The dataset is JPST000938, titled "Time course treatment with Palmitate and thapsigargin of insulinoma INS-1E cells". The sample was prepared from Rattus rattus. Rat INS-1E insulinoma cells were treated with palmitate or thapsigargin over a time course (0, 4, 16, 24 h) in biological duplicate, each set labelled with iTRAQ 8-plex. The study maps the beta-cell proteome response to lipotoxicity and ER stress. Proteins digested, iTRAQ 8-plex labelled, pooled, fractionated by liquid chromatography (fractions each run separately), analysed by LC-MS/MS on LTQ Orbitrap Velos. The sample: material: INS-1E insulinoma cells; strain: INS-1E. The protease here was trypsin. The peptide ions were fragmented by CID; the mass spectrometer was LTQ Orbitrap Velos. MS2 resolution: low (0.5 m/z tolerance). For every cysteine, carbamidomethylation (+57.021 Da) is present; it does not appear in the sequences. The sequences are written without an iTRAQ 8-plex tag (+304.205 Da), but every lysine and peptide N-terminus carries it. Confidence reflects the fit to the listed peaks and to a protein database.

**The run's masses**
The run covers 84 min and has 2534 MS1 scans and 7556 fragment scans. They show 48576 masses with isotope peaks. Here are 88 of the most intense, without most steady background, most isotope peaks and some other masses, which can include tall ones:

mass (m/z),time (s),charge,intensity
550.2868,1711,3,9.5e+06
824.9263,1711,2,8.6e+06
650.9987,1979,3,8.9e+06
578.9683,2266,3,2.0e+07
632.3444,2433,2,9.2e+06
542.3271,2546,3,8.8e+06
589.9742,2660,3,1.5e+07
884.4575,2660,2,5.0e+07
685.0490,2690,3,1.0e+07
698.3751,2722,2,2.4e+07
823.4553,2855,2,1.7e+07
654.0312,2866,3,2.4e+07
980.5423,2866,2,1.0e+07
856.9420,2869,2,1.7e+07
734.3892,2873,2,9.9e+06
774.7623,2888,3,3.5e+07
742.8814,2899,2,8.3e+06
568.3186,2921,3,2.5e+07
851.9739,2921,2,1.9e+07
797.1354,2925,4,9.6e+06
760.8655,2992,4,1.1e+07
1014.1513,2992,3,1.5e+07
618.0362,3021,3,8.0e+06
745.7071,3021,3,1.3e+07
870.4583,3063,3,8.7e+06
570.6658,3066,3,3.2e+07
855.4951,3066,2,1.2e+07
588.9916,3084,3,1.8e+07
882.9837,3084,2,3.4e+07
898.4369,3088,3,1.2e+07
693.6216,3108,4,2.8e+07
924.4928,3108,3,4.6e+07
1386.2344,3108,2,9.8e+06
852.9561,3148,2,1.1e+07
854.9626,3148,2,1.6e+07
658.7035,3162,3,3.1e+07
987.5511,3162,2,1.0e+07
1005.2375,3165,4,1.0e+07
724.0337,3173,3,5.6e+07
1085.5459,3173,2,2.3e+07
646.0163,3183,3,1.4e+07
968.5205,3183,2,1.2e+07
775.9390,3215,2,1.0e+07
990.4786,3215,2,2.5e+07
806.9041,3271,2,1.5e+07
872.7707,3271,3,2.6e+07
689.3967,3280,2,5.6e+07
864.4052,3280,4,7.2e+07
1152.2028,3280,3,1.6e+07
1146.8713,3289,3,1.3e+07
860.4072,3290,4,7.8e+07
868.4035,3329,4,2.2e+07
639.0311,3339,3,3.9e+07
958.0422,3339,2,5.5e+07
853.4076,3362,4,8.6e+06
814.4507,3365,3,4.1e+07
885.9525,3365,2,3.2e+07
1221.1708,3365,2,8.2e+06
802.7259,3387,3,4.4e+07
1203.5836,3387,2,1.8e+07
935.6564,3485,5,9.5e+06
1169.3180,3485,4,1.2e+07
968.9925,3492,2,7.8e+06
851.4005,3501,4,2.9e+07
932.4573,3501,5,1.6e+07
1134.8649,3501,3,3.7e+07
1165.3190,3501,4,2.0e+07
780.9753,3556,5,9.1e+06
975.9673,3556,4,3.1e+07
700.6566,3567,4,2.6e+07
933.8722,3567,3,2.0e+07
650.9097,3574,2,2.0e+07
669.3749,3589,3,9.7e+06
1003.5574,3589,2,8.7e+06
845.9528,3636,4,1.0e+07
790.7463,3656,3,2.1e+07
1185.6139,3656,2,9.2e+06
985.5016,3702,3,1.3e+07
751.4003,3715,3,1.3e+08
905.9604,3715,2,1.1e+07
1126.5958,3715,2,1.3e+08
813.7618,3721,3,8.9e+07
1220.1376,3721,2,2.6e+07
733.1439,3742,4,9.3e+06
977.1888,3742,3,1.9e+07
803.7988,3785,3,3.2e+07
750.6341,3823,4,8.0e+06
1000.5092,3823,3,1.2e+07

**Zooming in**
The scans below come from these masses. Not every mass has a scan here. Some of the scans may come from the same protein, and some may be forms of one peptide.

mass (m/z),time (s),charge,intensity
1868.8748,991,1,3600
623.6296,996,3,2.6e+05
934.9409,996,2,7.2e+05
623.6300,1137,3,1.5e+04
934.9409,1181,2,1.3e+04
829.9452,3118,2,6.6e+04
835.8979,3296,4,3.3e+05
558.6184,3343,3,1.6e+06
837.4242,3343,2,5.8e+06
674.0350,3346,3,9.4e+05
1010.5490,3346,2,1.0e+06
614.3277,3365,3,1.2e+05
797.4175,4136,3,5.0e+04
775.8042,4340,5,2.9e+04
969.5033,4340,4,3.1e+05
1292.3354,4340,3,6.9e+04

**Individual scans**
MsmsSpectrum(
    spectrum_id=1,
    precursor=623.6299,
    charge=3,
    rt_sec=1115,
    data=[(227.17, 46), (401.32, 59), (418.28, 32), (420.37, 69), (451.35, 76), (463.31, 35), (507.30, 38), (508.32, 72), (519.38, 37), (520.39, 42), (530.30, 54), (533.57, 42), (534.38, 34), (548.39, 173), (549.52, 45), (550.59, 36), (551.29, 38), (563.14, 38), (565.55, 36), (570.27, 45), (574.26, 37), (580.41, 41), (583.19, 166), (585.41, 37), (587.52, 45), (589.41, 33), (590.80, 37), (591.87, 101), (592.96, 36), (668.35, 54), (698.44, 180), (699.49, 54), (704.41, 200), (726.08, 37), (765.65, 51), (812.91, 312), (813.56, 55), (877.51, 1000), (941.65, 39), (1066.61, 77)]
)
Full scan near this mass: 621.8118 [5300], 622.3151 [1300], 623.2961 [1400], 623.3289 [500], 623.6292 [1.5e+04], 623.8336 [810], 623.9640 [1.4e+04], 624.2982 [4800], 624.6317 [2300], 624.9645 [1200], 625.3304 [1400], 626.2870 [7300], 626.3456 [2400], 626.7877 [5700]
Rank 1: SASSGAEGDVSSEREP
Assignment confidence: firm
Not ruled out: none found
Protein: D-aminoacyl-tRNA deacylase (Dtd1, B0K014, Rattus norvegicus)
Interpreted peaks:
mz,ion
877.51,b(15)++
812.91,b(14)++
704.41,y(6)
583.19,b(10)++
1066.61,b(9)
401.32,y(3)
530.30,y(4)
227.17,y(2)-H2O
463.31,b(2)

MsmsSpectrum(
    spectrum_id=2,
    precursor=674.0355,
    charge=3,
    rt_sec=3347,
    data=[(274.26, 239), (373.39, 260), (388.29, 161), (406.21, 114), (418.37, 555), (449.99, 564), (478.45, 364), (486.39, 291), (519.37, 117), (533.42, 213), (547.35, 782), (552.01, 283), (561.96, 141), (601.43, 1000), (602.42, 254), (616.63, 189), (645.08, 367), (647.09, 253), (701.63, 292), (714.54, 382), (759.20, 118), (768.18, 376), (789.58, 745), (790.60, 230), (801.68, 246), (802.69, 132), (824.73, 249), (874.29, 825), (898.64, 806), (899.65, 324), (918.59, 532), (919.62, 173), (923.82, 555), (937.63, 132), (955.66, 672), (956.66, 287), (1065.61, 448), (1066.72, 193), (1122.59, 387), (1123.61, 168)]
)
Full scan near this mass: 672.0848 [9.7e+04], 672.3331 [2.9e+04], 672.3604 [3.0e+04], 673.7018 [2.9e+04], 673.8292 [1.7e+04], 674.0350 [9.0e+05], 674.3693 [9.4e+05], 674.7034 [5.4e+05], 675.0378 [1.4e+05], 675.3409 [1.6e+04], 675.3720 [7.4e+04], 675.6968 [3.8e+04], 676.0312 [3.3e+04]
Rank 1: IELEEM(ox)GPSLDLVVR
Assignment confidence: firm
Not ruled out: none found
Protein: Ribosome production factor 2 homolog (Rpf2, A0A8I5ZMX0, Rattus norvegicus)
Interpreted peaks:
mz,ion
601.43,y(5)
874.29,b(13)++
898.64,y(8)
547.35,b(2)
789.58,b(4)
955.66,y(9)
449.99,y(8)++
418.37,b(1)
923.82,b(14)++
918.59,b(5)
1065.61,b(6)
1122.59,b(7)
714.54,y(6)
768.18,b(11)++
645.08,b(9)-H2O++
478.45,y(9)++
899.65,y(8) isotope
701.63,b(10)-H2O++
486.39,y(4)
956.66,y(9) isotope
552.01,y(10)++
373.39,y(3)
602.42,y(5) isotope
824.73,b(12)++
801.68,y(7) or y(14)++
274.26,y(2)
790.60,b(4) isotope
533.42,b(6)++
1066.72,b(6) isotope
616.63,y(11)++
919.62,b(5) isotope
1123.61,b(7) isotope
561.96,b(7)++
937.63,y(9)-H2O
759.20,b(11)-H2O++
519.37,a(2)

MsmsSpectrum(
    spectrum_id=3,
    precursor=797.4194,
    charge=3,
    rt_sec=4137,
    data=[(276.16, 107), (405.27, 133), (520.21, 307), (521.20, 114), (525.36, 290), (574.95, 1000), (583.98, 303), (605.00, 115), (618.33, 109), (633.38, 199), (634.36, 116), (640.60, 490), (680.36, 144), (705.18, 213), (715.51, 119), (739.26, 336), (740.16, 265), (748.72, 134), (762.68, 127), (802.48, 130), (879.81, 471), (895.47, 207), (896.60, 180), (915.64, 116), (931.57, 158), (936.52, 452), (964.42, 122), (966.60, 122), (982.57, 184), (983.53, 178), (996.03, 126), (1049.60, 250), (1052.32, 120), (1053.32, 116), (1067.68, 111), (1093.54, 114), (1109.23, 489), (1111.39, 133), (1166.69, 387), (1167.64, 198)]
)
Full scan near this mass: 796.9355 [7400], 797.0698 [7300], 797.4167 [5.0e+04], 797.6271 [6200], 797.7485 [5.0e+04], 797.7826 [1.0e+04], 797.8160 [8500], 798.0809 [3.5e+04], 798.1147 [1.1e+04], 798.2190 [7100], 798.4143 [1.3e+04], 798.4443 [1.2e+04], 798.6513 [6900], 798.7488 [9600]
Rank 1: NLEYAATVLESVYIDETR
Assignment confidence: firm
Not ruled out: none found
Protein: Dual specificity calcium/calmodulin-dependent 3',5'-cyclic nucleotide phosphodiesterase 1C (Pde1c, Q63421, Rattus norvegicus)
Interpreted peaks:
mz,ion
640.60,b(9)++
879.81,b(13)++
1166.69,b(8)
520.21,y(4)
583.98,b(8)++
705.18,b(10)++
895.47,y(7) or b(5)
633.38,y(5)
1167.64,b(8) isotope
982.57,y(8)
748.72,y(13)++ or b(11)++
405.27,y(3)
966.60,b(6)
964.42,y(8)-H2O
521.20,y(4) isotope
1093.54,y(9)-H2O
1067.68,b(7)
276.16,y(2)

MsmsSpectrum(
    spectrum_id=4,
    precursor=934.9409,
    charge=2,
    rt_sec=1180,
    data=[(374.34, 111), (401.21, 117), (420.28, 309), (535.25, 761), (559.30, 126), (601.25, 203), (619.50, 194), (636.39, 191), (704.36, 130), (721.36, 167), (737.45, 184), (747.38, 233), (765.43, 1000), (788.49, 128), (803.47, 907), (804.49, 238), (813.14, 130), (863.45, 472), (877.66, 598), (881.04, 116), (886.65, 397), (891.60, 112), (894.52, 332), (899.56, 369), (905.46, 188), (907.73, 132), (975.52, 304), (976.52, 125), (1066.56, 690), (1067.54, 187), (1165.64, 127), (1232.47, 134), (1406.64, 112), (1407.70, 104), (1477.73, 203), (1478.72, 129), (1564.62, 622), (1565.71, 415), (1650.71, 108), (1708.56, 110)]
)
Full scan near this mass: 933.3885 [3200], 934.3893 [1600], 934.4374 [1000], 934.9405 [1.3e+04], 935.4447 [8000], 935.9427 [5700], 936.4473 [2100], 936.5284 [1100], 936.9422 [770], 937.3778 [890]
Same neutral mass as scan 1, at another charge. Recurring here: scan 1's b(9), b(14)++, b(15)++, y(3) and y(6).
Rank 1: SASSGAEGDVSSEREP
Assignment confidence: firm
Not ruled out: none found
Protein: D-aminoacyl-tRNA deacylase (Dtd1, B0K014, Rattus norvegicus)
Interpreted peaks:
mz,ion
765.43,b(6)
803.47,y(7)
1066.56,b(9)
877.66,b(15)++
894.52,b(7)
975.52,y(9)
804.49,y(7) isotope
747.38,b(6)-H2O
1477.73,y(15)
619.50,b(4)-H2O
1067.54,b(9) isotope
737.45,a(6)
1232.47,y(12)
704.36,y(6)
813.14,b(14)++
1478.72,y(15) isotope
1165.64,b(10)
976.52,y(9) isotope
401.21,y(3)
1406.64,y(14)
1407.70,y(14) isotope

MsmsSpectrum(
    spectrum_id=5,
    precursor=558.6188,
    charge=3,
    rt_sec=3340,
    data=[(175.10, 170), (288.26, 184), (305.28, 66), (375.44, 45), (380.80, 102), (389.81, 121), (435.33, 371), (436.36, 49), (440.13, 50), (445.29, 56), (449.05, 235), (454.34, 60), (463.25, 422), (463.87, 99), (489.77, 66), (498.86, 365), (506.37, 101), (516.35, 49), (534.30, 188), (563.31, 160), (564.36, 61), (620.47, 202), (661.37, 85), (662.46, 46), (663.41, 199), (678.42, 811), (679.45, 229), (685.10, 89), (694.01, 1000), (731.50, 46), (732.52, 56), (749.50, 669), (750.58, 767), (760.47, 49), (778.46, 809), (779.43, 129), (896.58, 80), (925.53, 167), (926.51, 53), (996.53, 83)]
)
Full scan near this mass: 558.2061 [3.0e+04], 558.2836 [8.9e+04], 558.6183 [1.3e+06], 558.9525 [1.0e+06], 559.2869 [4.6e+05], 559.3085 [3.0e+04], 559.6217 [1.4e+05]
Rank 1: GTAEDFADQFLR
Assignment confidence: firm
Not ruled out: none found
Protein: Surfeit locus protein 1 (Surf4, A0A8L2UMZ7, Rattus norvegicus)
Interpreted peaks:
mz,ion
694.01,b(10)++
678.42,y(5)
778.46,b(5)
750.58,b(11)++
749.50,y(6)
463.25,b(6)++ or b(2)
435.33,y(3)
498.86,b(7)++
449.05,y(7)++
679.45,y(5) isotope
620.47,b(9)++
663.41,b(4)
534.30,b(3)
288.26,y(2)
175.10,y(1)
925.53,b(6)
563.31,y(4)
779.43,b(5) isotope
389.81,b(5)++
506.37,a(3) or y(8)++
685.10,b(10)-H2O++
661.37,y(5)-NH3
996.53,b(7)
896.58,y(7)
489.77,b(7)-H2O++
564.36,y(4) isotope
454.34,b(6)-H2O++
445.29,b(2)-H2O
926.51,b(6) isotope
760.47,b(5)-H2O
436.36,y(3) isotope
516.35,b(3)-H2O
731.50,y(6)-H2O
662.46,y(5)-NH3 isotope
375.44,y(6)++

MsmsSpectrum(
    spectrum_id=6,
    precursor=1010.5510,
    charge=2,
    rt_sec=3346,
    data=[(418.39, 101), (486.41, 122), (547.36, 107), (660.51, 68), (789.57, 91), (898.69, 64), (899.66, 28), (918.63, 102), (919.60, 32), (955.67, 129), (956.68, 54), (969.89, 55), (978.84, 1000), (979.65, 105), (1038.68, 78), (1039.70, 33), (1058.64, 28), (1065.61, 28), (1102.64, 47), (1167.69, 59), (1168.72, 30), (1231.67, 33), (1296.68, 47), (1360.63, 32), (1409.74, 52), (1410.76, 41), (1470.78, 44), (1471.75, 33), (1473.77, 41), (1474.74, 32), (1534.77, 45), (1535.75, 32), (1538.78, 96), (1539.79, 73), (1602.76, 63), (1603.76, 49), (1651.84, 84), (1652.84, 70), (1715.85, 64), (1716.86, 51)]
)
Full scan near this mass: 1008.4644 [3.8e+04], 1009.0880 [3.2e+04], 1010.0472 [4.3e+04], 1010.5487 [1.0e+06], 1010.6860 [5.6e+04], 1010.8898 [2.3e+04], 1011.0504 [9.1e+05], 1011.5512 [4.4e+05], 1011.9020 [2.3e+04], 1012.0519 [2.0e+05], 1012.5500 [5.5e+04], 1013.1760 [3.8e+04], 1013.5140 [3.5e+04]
Same neutral mass as scan 2, at another charge and at about the same time. Shared peaks include scan 2's b(1), b(2), b(4), b(5), b(6), y(4), y(8) and y(9).
Rank 1: IELEEM(ox)GPSLDLVVR
Assignment confidence: firm
Not ruled out: none found
Protein: Ribosome production factor 2 homolog (Rpf2, A0A8I5ZMX0, Rattus norvegicus)
Interpreted peaks:
mz,ion
955.67,y(9)
486.41,y(4)
547.36,b(2)
918.63,b(5)
418.39,b(1)
789.57,b(4)
660.51,b(3)
898.69,y(8)
1602.76,y(14)
956.68,y(9) isotope
1603.76,y(14) isotope
1102.64,y(10)
1534.77,b(11)
1473.77,y(13)
1231.67,y(11)
1474.74,y(13) isotope
1360.63,y(12)
919.60,b(5) isotope
1535.75,b(11) isotope
899.66,y(8) isotope
1065.61,b(6)

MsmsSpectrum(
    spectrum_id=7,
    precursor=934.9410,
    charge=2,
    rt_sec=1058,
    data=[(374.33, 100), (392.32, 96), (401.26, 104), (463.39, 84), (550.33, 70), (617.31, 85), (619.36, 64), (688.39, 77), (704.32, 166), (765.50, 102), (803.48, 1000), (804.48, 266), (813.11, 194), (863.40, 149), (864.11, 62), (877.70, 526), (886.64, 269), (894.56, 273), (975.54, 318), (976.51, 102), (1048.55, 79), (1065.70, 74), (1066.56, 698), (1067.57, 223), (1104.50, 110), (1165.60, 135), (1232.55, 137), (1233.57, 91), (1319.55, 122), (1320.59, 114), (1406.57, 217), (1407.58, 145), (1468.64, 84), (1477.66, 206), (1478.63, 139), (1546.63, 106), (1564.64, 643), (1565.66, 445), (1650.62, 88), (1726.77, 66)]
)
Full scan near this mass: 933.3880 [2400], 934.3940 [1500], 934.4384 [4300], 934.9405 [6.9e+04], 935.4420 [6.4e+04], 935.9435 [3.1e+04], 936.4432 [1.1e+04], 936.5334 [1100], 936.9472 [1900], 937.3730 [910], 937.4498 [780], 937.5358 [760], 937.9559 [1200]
The same precursor as scan 4, but 2 min earlier. Recurring here: that scan's b(15)++, y(3), y(6), y(7), y(9), y(12), y(14) and y(15).
Rank 1: SASSGAEGDVSSEREP
Assignment confidence: firm
Not ruled out: none found
Protein: D-aminoacyl-tRNA deacylase (Dtd1, B0K014, Rattus norvegicus)
Interpreted peaks:
mz,ion
803.48,y(7)
1066.56,b(9)
877.70,b(15)++
975.54,y(9)
894.56,b(7)
804.48,y(7) isotope
1067.57,b(9) isotope
1406.57,y(14)
1477.66,y(15)
813.11,b(14)++
704.32,y(6)
1407.58,y(14) isotope
1478.63,y(15) isotope
1232.55,y(12)
1165.60,b(10)
1319.55,y(13)
1320.59,y(13) isotope
1104.50,y(10)
401.26,y(3)
976.51,y(9) isotope
765.50,b(6)
392.32,b(1)
1233.57,y(12) isotope
617.31,y(5)
1468.64,b(13)
463.39,b(2)
1048.55,b(9)-H2O
550.33,b(3)
619.36,b(4)-H2O

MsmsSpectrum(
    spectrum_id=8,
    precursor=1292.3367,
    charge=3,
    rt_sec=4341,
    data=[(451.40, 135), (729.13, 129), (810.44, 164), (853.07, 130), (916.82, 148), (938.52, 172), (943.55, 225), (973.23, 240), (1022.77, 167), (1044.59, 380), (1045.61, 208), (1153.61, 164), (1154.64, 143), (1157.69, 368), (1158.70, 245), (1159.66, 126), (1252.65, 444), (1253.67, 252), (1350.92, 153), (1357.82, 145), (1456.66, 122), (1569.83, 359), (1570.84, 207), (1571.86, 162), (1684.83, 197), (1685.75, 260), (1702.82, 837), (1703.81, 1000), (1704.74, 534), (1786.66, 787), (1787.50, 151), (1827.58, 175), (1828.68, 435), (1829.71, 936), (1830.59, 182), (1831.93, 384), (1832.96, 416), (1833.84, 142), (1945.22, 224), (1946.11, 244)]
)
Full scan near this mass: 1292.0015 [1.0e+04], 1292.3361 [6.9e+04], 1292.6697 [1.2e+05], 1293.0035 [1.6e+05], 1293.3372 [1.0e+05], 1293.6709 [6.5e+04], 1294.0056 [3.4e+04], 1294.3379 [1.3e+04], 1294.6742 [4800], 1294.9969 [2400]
Rank 1: STM(ox)VAQSQVGFIDFIVEPTFTVLTDM(ox)TEK
Assignment confidence: firm
Not ruled out: none found
Protein: Dual specificity calcium/calmodulin-dependent 3',5'-cyclic nucleotide phosphodiesterase 1C (Pde1c, Q63421, Rattus norvegicus)
Interpreted peaks:
mz,ion
1703.81,b(28)-H2O++
1702.82,y(12)
1252.65,b(9)
1831.93,y(13) or b(14)
1044.59,y(6)
1157.69,y(7)
1569.83,b(12)
1253.67,b(9) isotope
1158.70,y(7) isotope
973.23,b(15)++
943.55,y(5)
1045.61,y(6) isotope
1570.84,b(12) isotope
1684.83,b(13)
938.52,b(6)
1022.77,y(15)++ or b(16)++
1153.61,b(8) or y(17)++
810.44,b(5)
1350.92,b(22)-H2O++
916.82,b(14)++ or y(13)++
1357.82,y(9)
451.40,y(1)
729.13,b(11)++
1456.66,b(11)

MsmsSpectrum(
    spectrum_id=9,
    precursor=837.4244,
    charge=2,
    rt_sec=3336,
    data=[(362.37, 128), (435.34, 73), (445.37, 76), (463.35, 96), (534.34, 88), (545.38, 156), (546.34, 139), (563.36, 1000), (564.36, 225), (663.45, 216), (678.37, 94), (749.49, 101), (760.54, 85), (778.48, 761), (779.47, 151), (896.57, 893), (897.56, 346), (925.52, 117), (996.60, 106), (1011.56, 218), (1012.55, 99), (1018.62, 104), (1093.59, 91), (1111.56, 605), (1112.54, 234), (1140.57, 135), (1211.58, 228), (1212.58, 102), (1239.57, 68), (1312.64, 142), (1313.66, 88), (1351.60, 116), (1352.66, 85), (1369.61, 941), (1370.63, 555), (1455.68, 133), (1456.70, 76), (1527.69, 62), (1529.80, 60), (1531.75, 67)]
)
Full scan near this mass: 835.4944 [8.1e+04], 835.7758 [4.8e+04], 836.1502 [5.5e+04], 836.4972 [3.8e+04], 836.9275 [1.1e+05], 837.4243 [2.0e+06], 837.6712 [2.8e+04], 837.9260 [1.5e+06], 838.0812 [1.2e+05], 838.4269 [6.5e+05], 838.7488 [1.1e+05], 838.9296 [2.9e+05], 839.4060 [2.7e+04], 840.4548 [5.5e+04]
Same neutral mass as scan 5, at another charge and at about the same time. The peaks in common include that scan's b(4), b(5), b(6), b(7), y(4), y(5), y(6) and y(7).
Rank 1: GTAEDFADQFLR
Assignment confidence: firm
Not ruled out: none found
Protein: Surfeit locus protein 1 (Surf4, A0A8L2UMZ7, Rattus norvegicus)
Interpreted peaks:
mz,ion
563.36,y(4)
1369.61,b(10)-NH3
896.57,y(7)
778.48,b(5)
1111.56,b(8)
1370.63,b(10)-NH3 isotope
897.56,y(7) isotope
1112.54,b(8) isotope
1211.58,y(10)
564.36,y(4) isotope
1011.56,y(8)
663.45,b(4)
545.38,y(4)-H2O
779.47,b(5) isotope
1312.64,y(11)
1140.57,y(9)
362.37,b(1)
925.52,b(6)
996.60,b(7)
1212.58,y(10) isotope
749.49,y(6)
1012.55,y(8) isotope
463.35,b(2)
678.37,y(5)
1093.59,b(8)-H2O
1313.66,y(11) isotope
534.34,b(3)
760.54,b(5)-H2O
445.37,b(2)-H2O
1239.57,b(9)

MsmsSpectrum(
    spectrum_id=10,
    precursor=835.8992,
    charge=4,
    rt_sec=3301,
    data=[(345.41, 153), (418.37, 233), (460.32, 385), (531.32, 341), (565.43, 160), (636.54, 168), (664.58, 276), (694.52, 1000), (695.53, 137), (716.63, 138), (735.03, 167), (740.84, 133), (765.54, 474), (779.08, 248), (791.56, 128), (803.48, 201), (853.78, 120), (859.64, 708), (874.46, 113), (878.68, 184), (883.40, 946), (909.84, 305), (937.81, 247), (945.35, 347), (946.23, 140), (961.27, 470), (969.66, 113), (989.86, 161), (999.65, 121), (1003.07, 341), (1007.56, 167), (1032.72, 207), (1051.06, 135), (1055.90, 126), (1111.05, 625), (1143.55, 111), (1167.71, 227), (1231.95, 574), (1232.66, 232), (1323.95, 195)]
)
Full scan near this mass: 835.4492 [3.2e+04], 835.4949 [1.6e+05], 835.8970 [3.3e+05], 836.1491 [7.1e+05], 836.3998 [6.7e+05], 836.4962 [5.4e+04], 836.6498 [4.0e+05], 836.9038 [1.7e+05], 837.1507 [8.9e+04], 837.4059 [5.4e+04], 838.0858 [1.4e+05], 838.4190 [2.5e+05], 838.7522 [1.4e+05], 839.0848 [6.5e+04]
Rank 1: NAYARDEFTNTCAADSEIELAYADVAR
Assignment confidence: firm
Not ruled out: none found
Protein: Chloride intracellular channel protein 5 (Clic5, Q9EPT8, Rattus norvegicus)
Interpreted peaks:
mz,ion
694.52,y(6)
1111.05,b(17)++
1231.95,b(19)++
765.54,y(7)
460.32,y(4)
531.32,y(5)
1003.07,b(15)++
909.84,b(13)++
1167.71,b(18)++
878.68,y(8)
636.54,b(8)++ or b(3)-NH3
1007.56,y(9)
345.41,y(3)
695.53,y(6) isotope
874.46,b(12)++

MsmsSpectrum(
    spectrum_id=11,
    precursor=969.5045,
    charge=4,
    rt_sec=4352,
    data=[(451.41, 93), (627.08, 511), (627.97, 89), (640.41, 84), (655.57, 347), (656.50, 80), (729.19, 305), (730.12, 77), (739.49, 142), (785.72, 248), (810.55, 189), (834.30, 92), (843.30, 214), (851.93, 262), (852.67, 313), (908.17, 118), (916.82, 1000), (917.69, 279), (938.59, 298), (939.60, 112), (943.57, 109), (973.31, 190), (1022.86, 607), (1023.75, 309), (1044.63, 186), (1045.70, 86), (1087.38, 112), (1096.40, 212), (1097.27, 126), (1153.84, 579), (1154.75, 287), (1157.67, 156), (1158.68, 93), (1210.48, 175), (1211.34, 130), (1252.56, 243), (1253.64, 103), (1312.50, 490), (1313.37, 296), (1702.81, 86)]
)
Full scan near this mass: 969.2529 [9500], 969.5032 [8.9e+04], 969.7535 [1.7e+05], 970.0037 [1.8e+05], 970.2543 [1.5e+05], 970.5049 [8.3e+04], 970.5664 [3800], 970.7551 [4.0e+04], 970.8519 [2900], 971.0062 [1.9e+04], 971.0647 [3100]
Same neutral mass as scan 8, at another charge and at about the same time. Recurring here: that scan's b(5), b(6), b(11)++, b(15)++, y(1), y(5), y(6) and y(7).
Rank 1: STM(ox)VAQSQVGFIDFIVEPTFTVLTDM(ox)TEK
Assignment confidence: firm
Not ruled out: none found
Protein: Dual specificity calcium/calmodulin-dependent 3',5'-cyclic nucleotide phosphodiesterase 1C (Pde1c, Q63421, Rattus norvegicus)
Interpreted peaks:
mz,ion
916.82,b(14)++
1022.86,y(15)++ or b(16)++
1153.84,y(17)++
627.08,b(9)++
1312.50,y(20)++
655.57,b(10)++
729.19,b(11)++
938.59,b(6)
785.72,b(12)++
1096.40,y(16)++
973.31,b(15)++
810.55,b(5)
1044.63,y(6)
1210.48,y(18)++
1157.67,y(7)
739.49,b(4)
939.60,b(6) isotope
1087.38,b(17)++ or y(16)-H2O++
943.57,y(5)
1158.68,y(7) isotope
451.41,y(1)
1045.70,y(6) isotope
640.41,b(3)

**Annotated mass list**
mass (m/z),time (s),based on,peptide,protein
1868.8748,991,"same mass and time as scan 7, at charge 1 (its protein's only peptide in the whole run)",SASSGAEGDVSSEREP,Dtd1 (rests on one peptide)
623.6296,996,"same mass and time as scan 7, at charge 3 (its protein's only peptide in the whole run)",SASSGAEGDVSSEREP,Dtd1 (rests on one peptide)
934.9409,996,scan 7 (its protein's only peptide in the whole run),SASSGAEGDVSSEREP,Dtd1 (rests on one peptide)
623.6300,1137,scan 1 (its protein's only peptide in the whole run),SASSGAEGDVSSEREP,Dtd1 (rests on one peptide)
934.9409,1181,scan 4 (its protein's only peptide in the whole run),SASSGAEGDVSSEREP,Dtd1 (rests on one peptide)
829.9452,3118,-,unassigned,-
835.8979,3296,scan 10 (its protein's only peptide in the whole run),NAYARDEFTNTCAADSEIELAYADVAR,Clic5 (rests on one peptide)
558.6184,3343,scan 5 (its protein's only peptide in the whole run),GTAEDFADQFLR,Surf4 (rests on one peptide)
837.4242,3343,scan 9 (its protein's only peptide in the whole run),GTAEDFADQFLR,Surf4 (rests on one peptide)
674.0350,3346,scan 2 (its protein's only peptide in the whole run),IELEEM(ox)GPSLDLVVR,Rpf2 (rests on one peptide)
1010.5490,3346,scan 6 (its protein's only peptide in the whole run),IELEEM(ox)GPSLDLVVR,Rpf2 (rests on one peptide)
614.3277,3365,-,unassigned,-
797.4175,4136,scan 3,NLEYAATVLESVYIDETR,Pde1c
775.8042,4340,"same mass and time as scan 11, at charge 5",STM(ox)VAQSQVGFIDFIVEPTFTVLTDM(ox)TEK,Pde1c
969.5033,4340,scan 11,STM(ox)VAQSQVGFIDFIVEPTFTVLTDM(ox)TEK,Pde1c
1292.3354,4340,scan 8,STM(ox)VAQSQVGFIDFIVEPTFTVLTDM(ox)TEK,Pde1c

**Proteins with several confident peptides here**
- Scans 3, 8 and 11: 2 peptides of Dual specificity calcium/calmodulin-dependent 3',5'-cyclic nucleotide phosphodiesterase 1C (Pde1c, Q63421, Rattus norvegicus). These scans cover residues 124-141 and 480-508 of its 768 residues.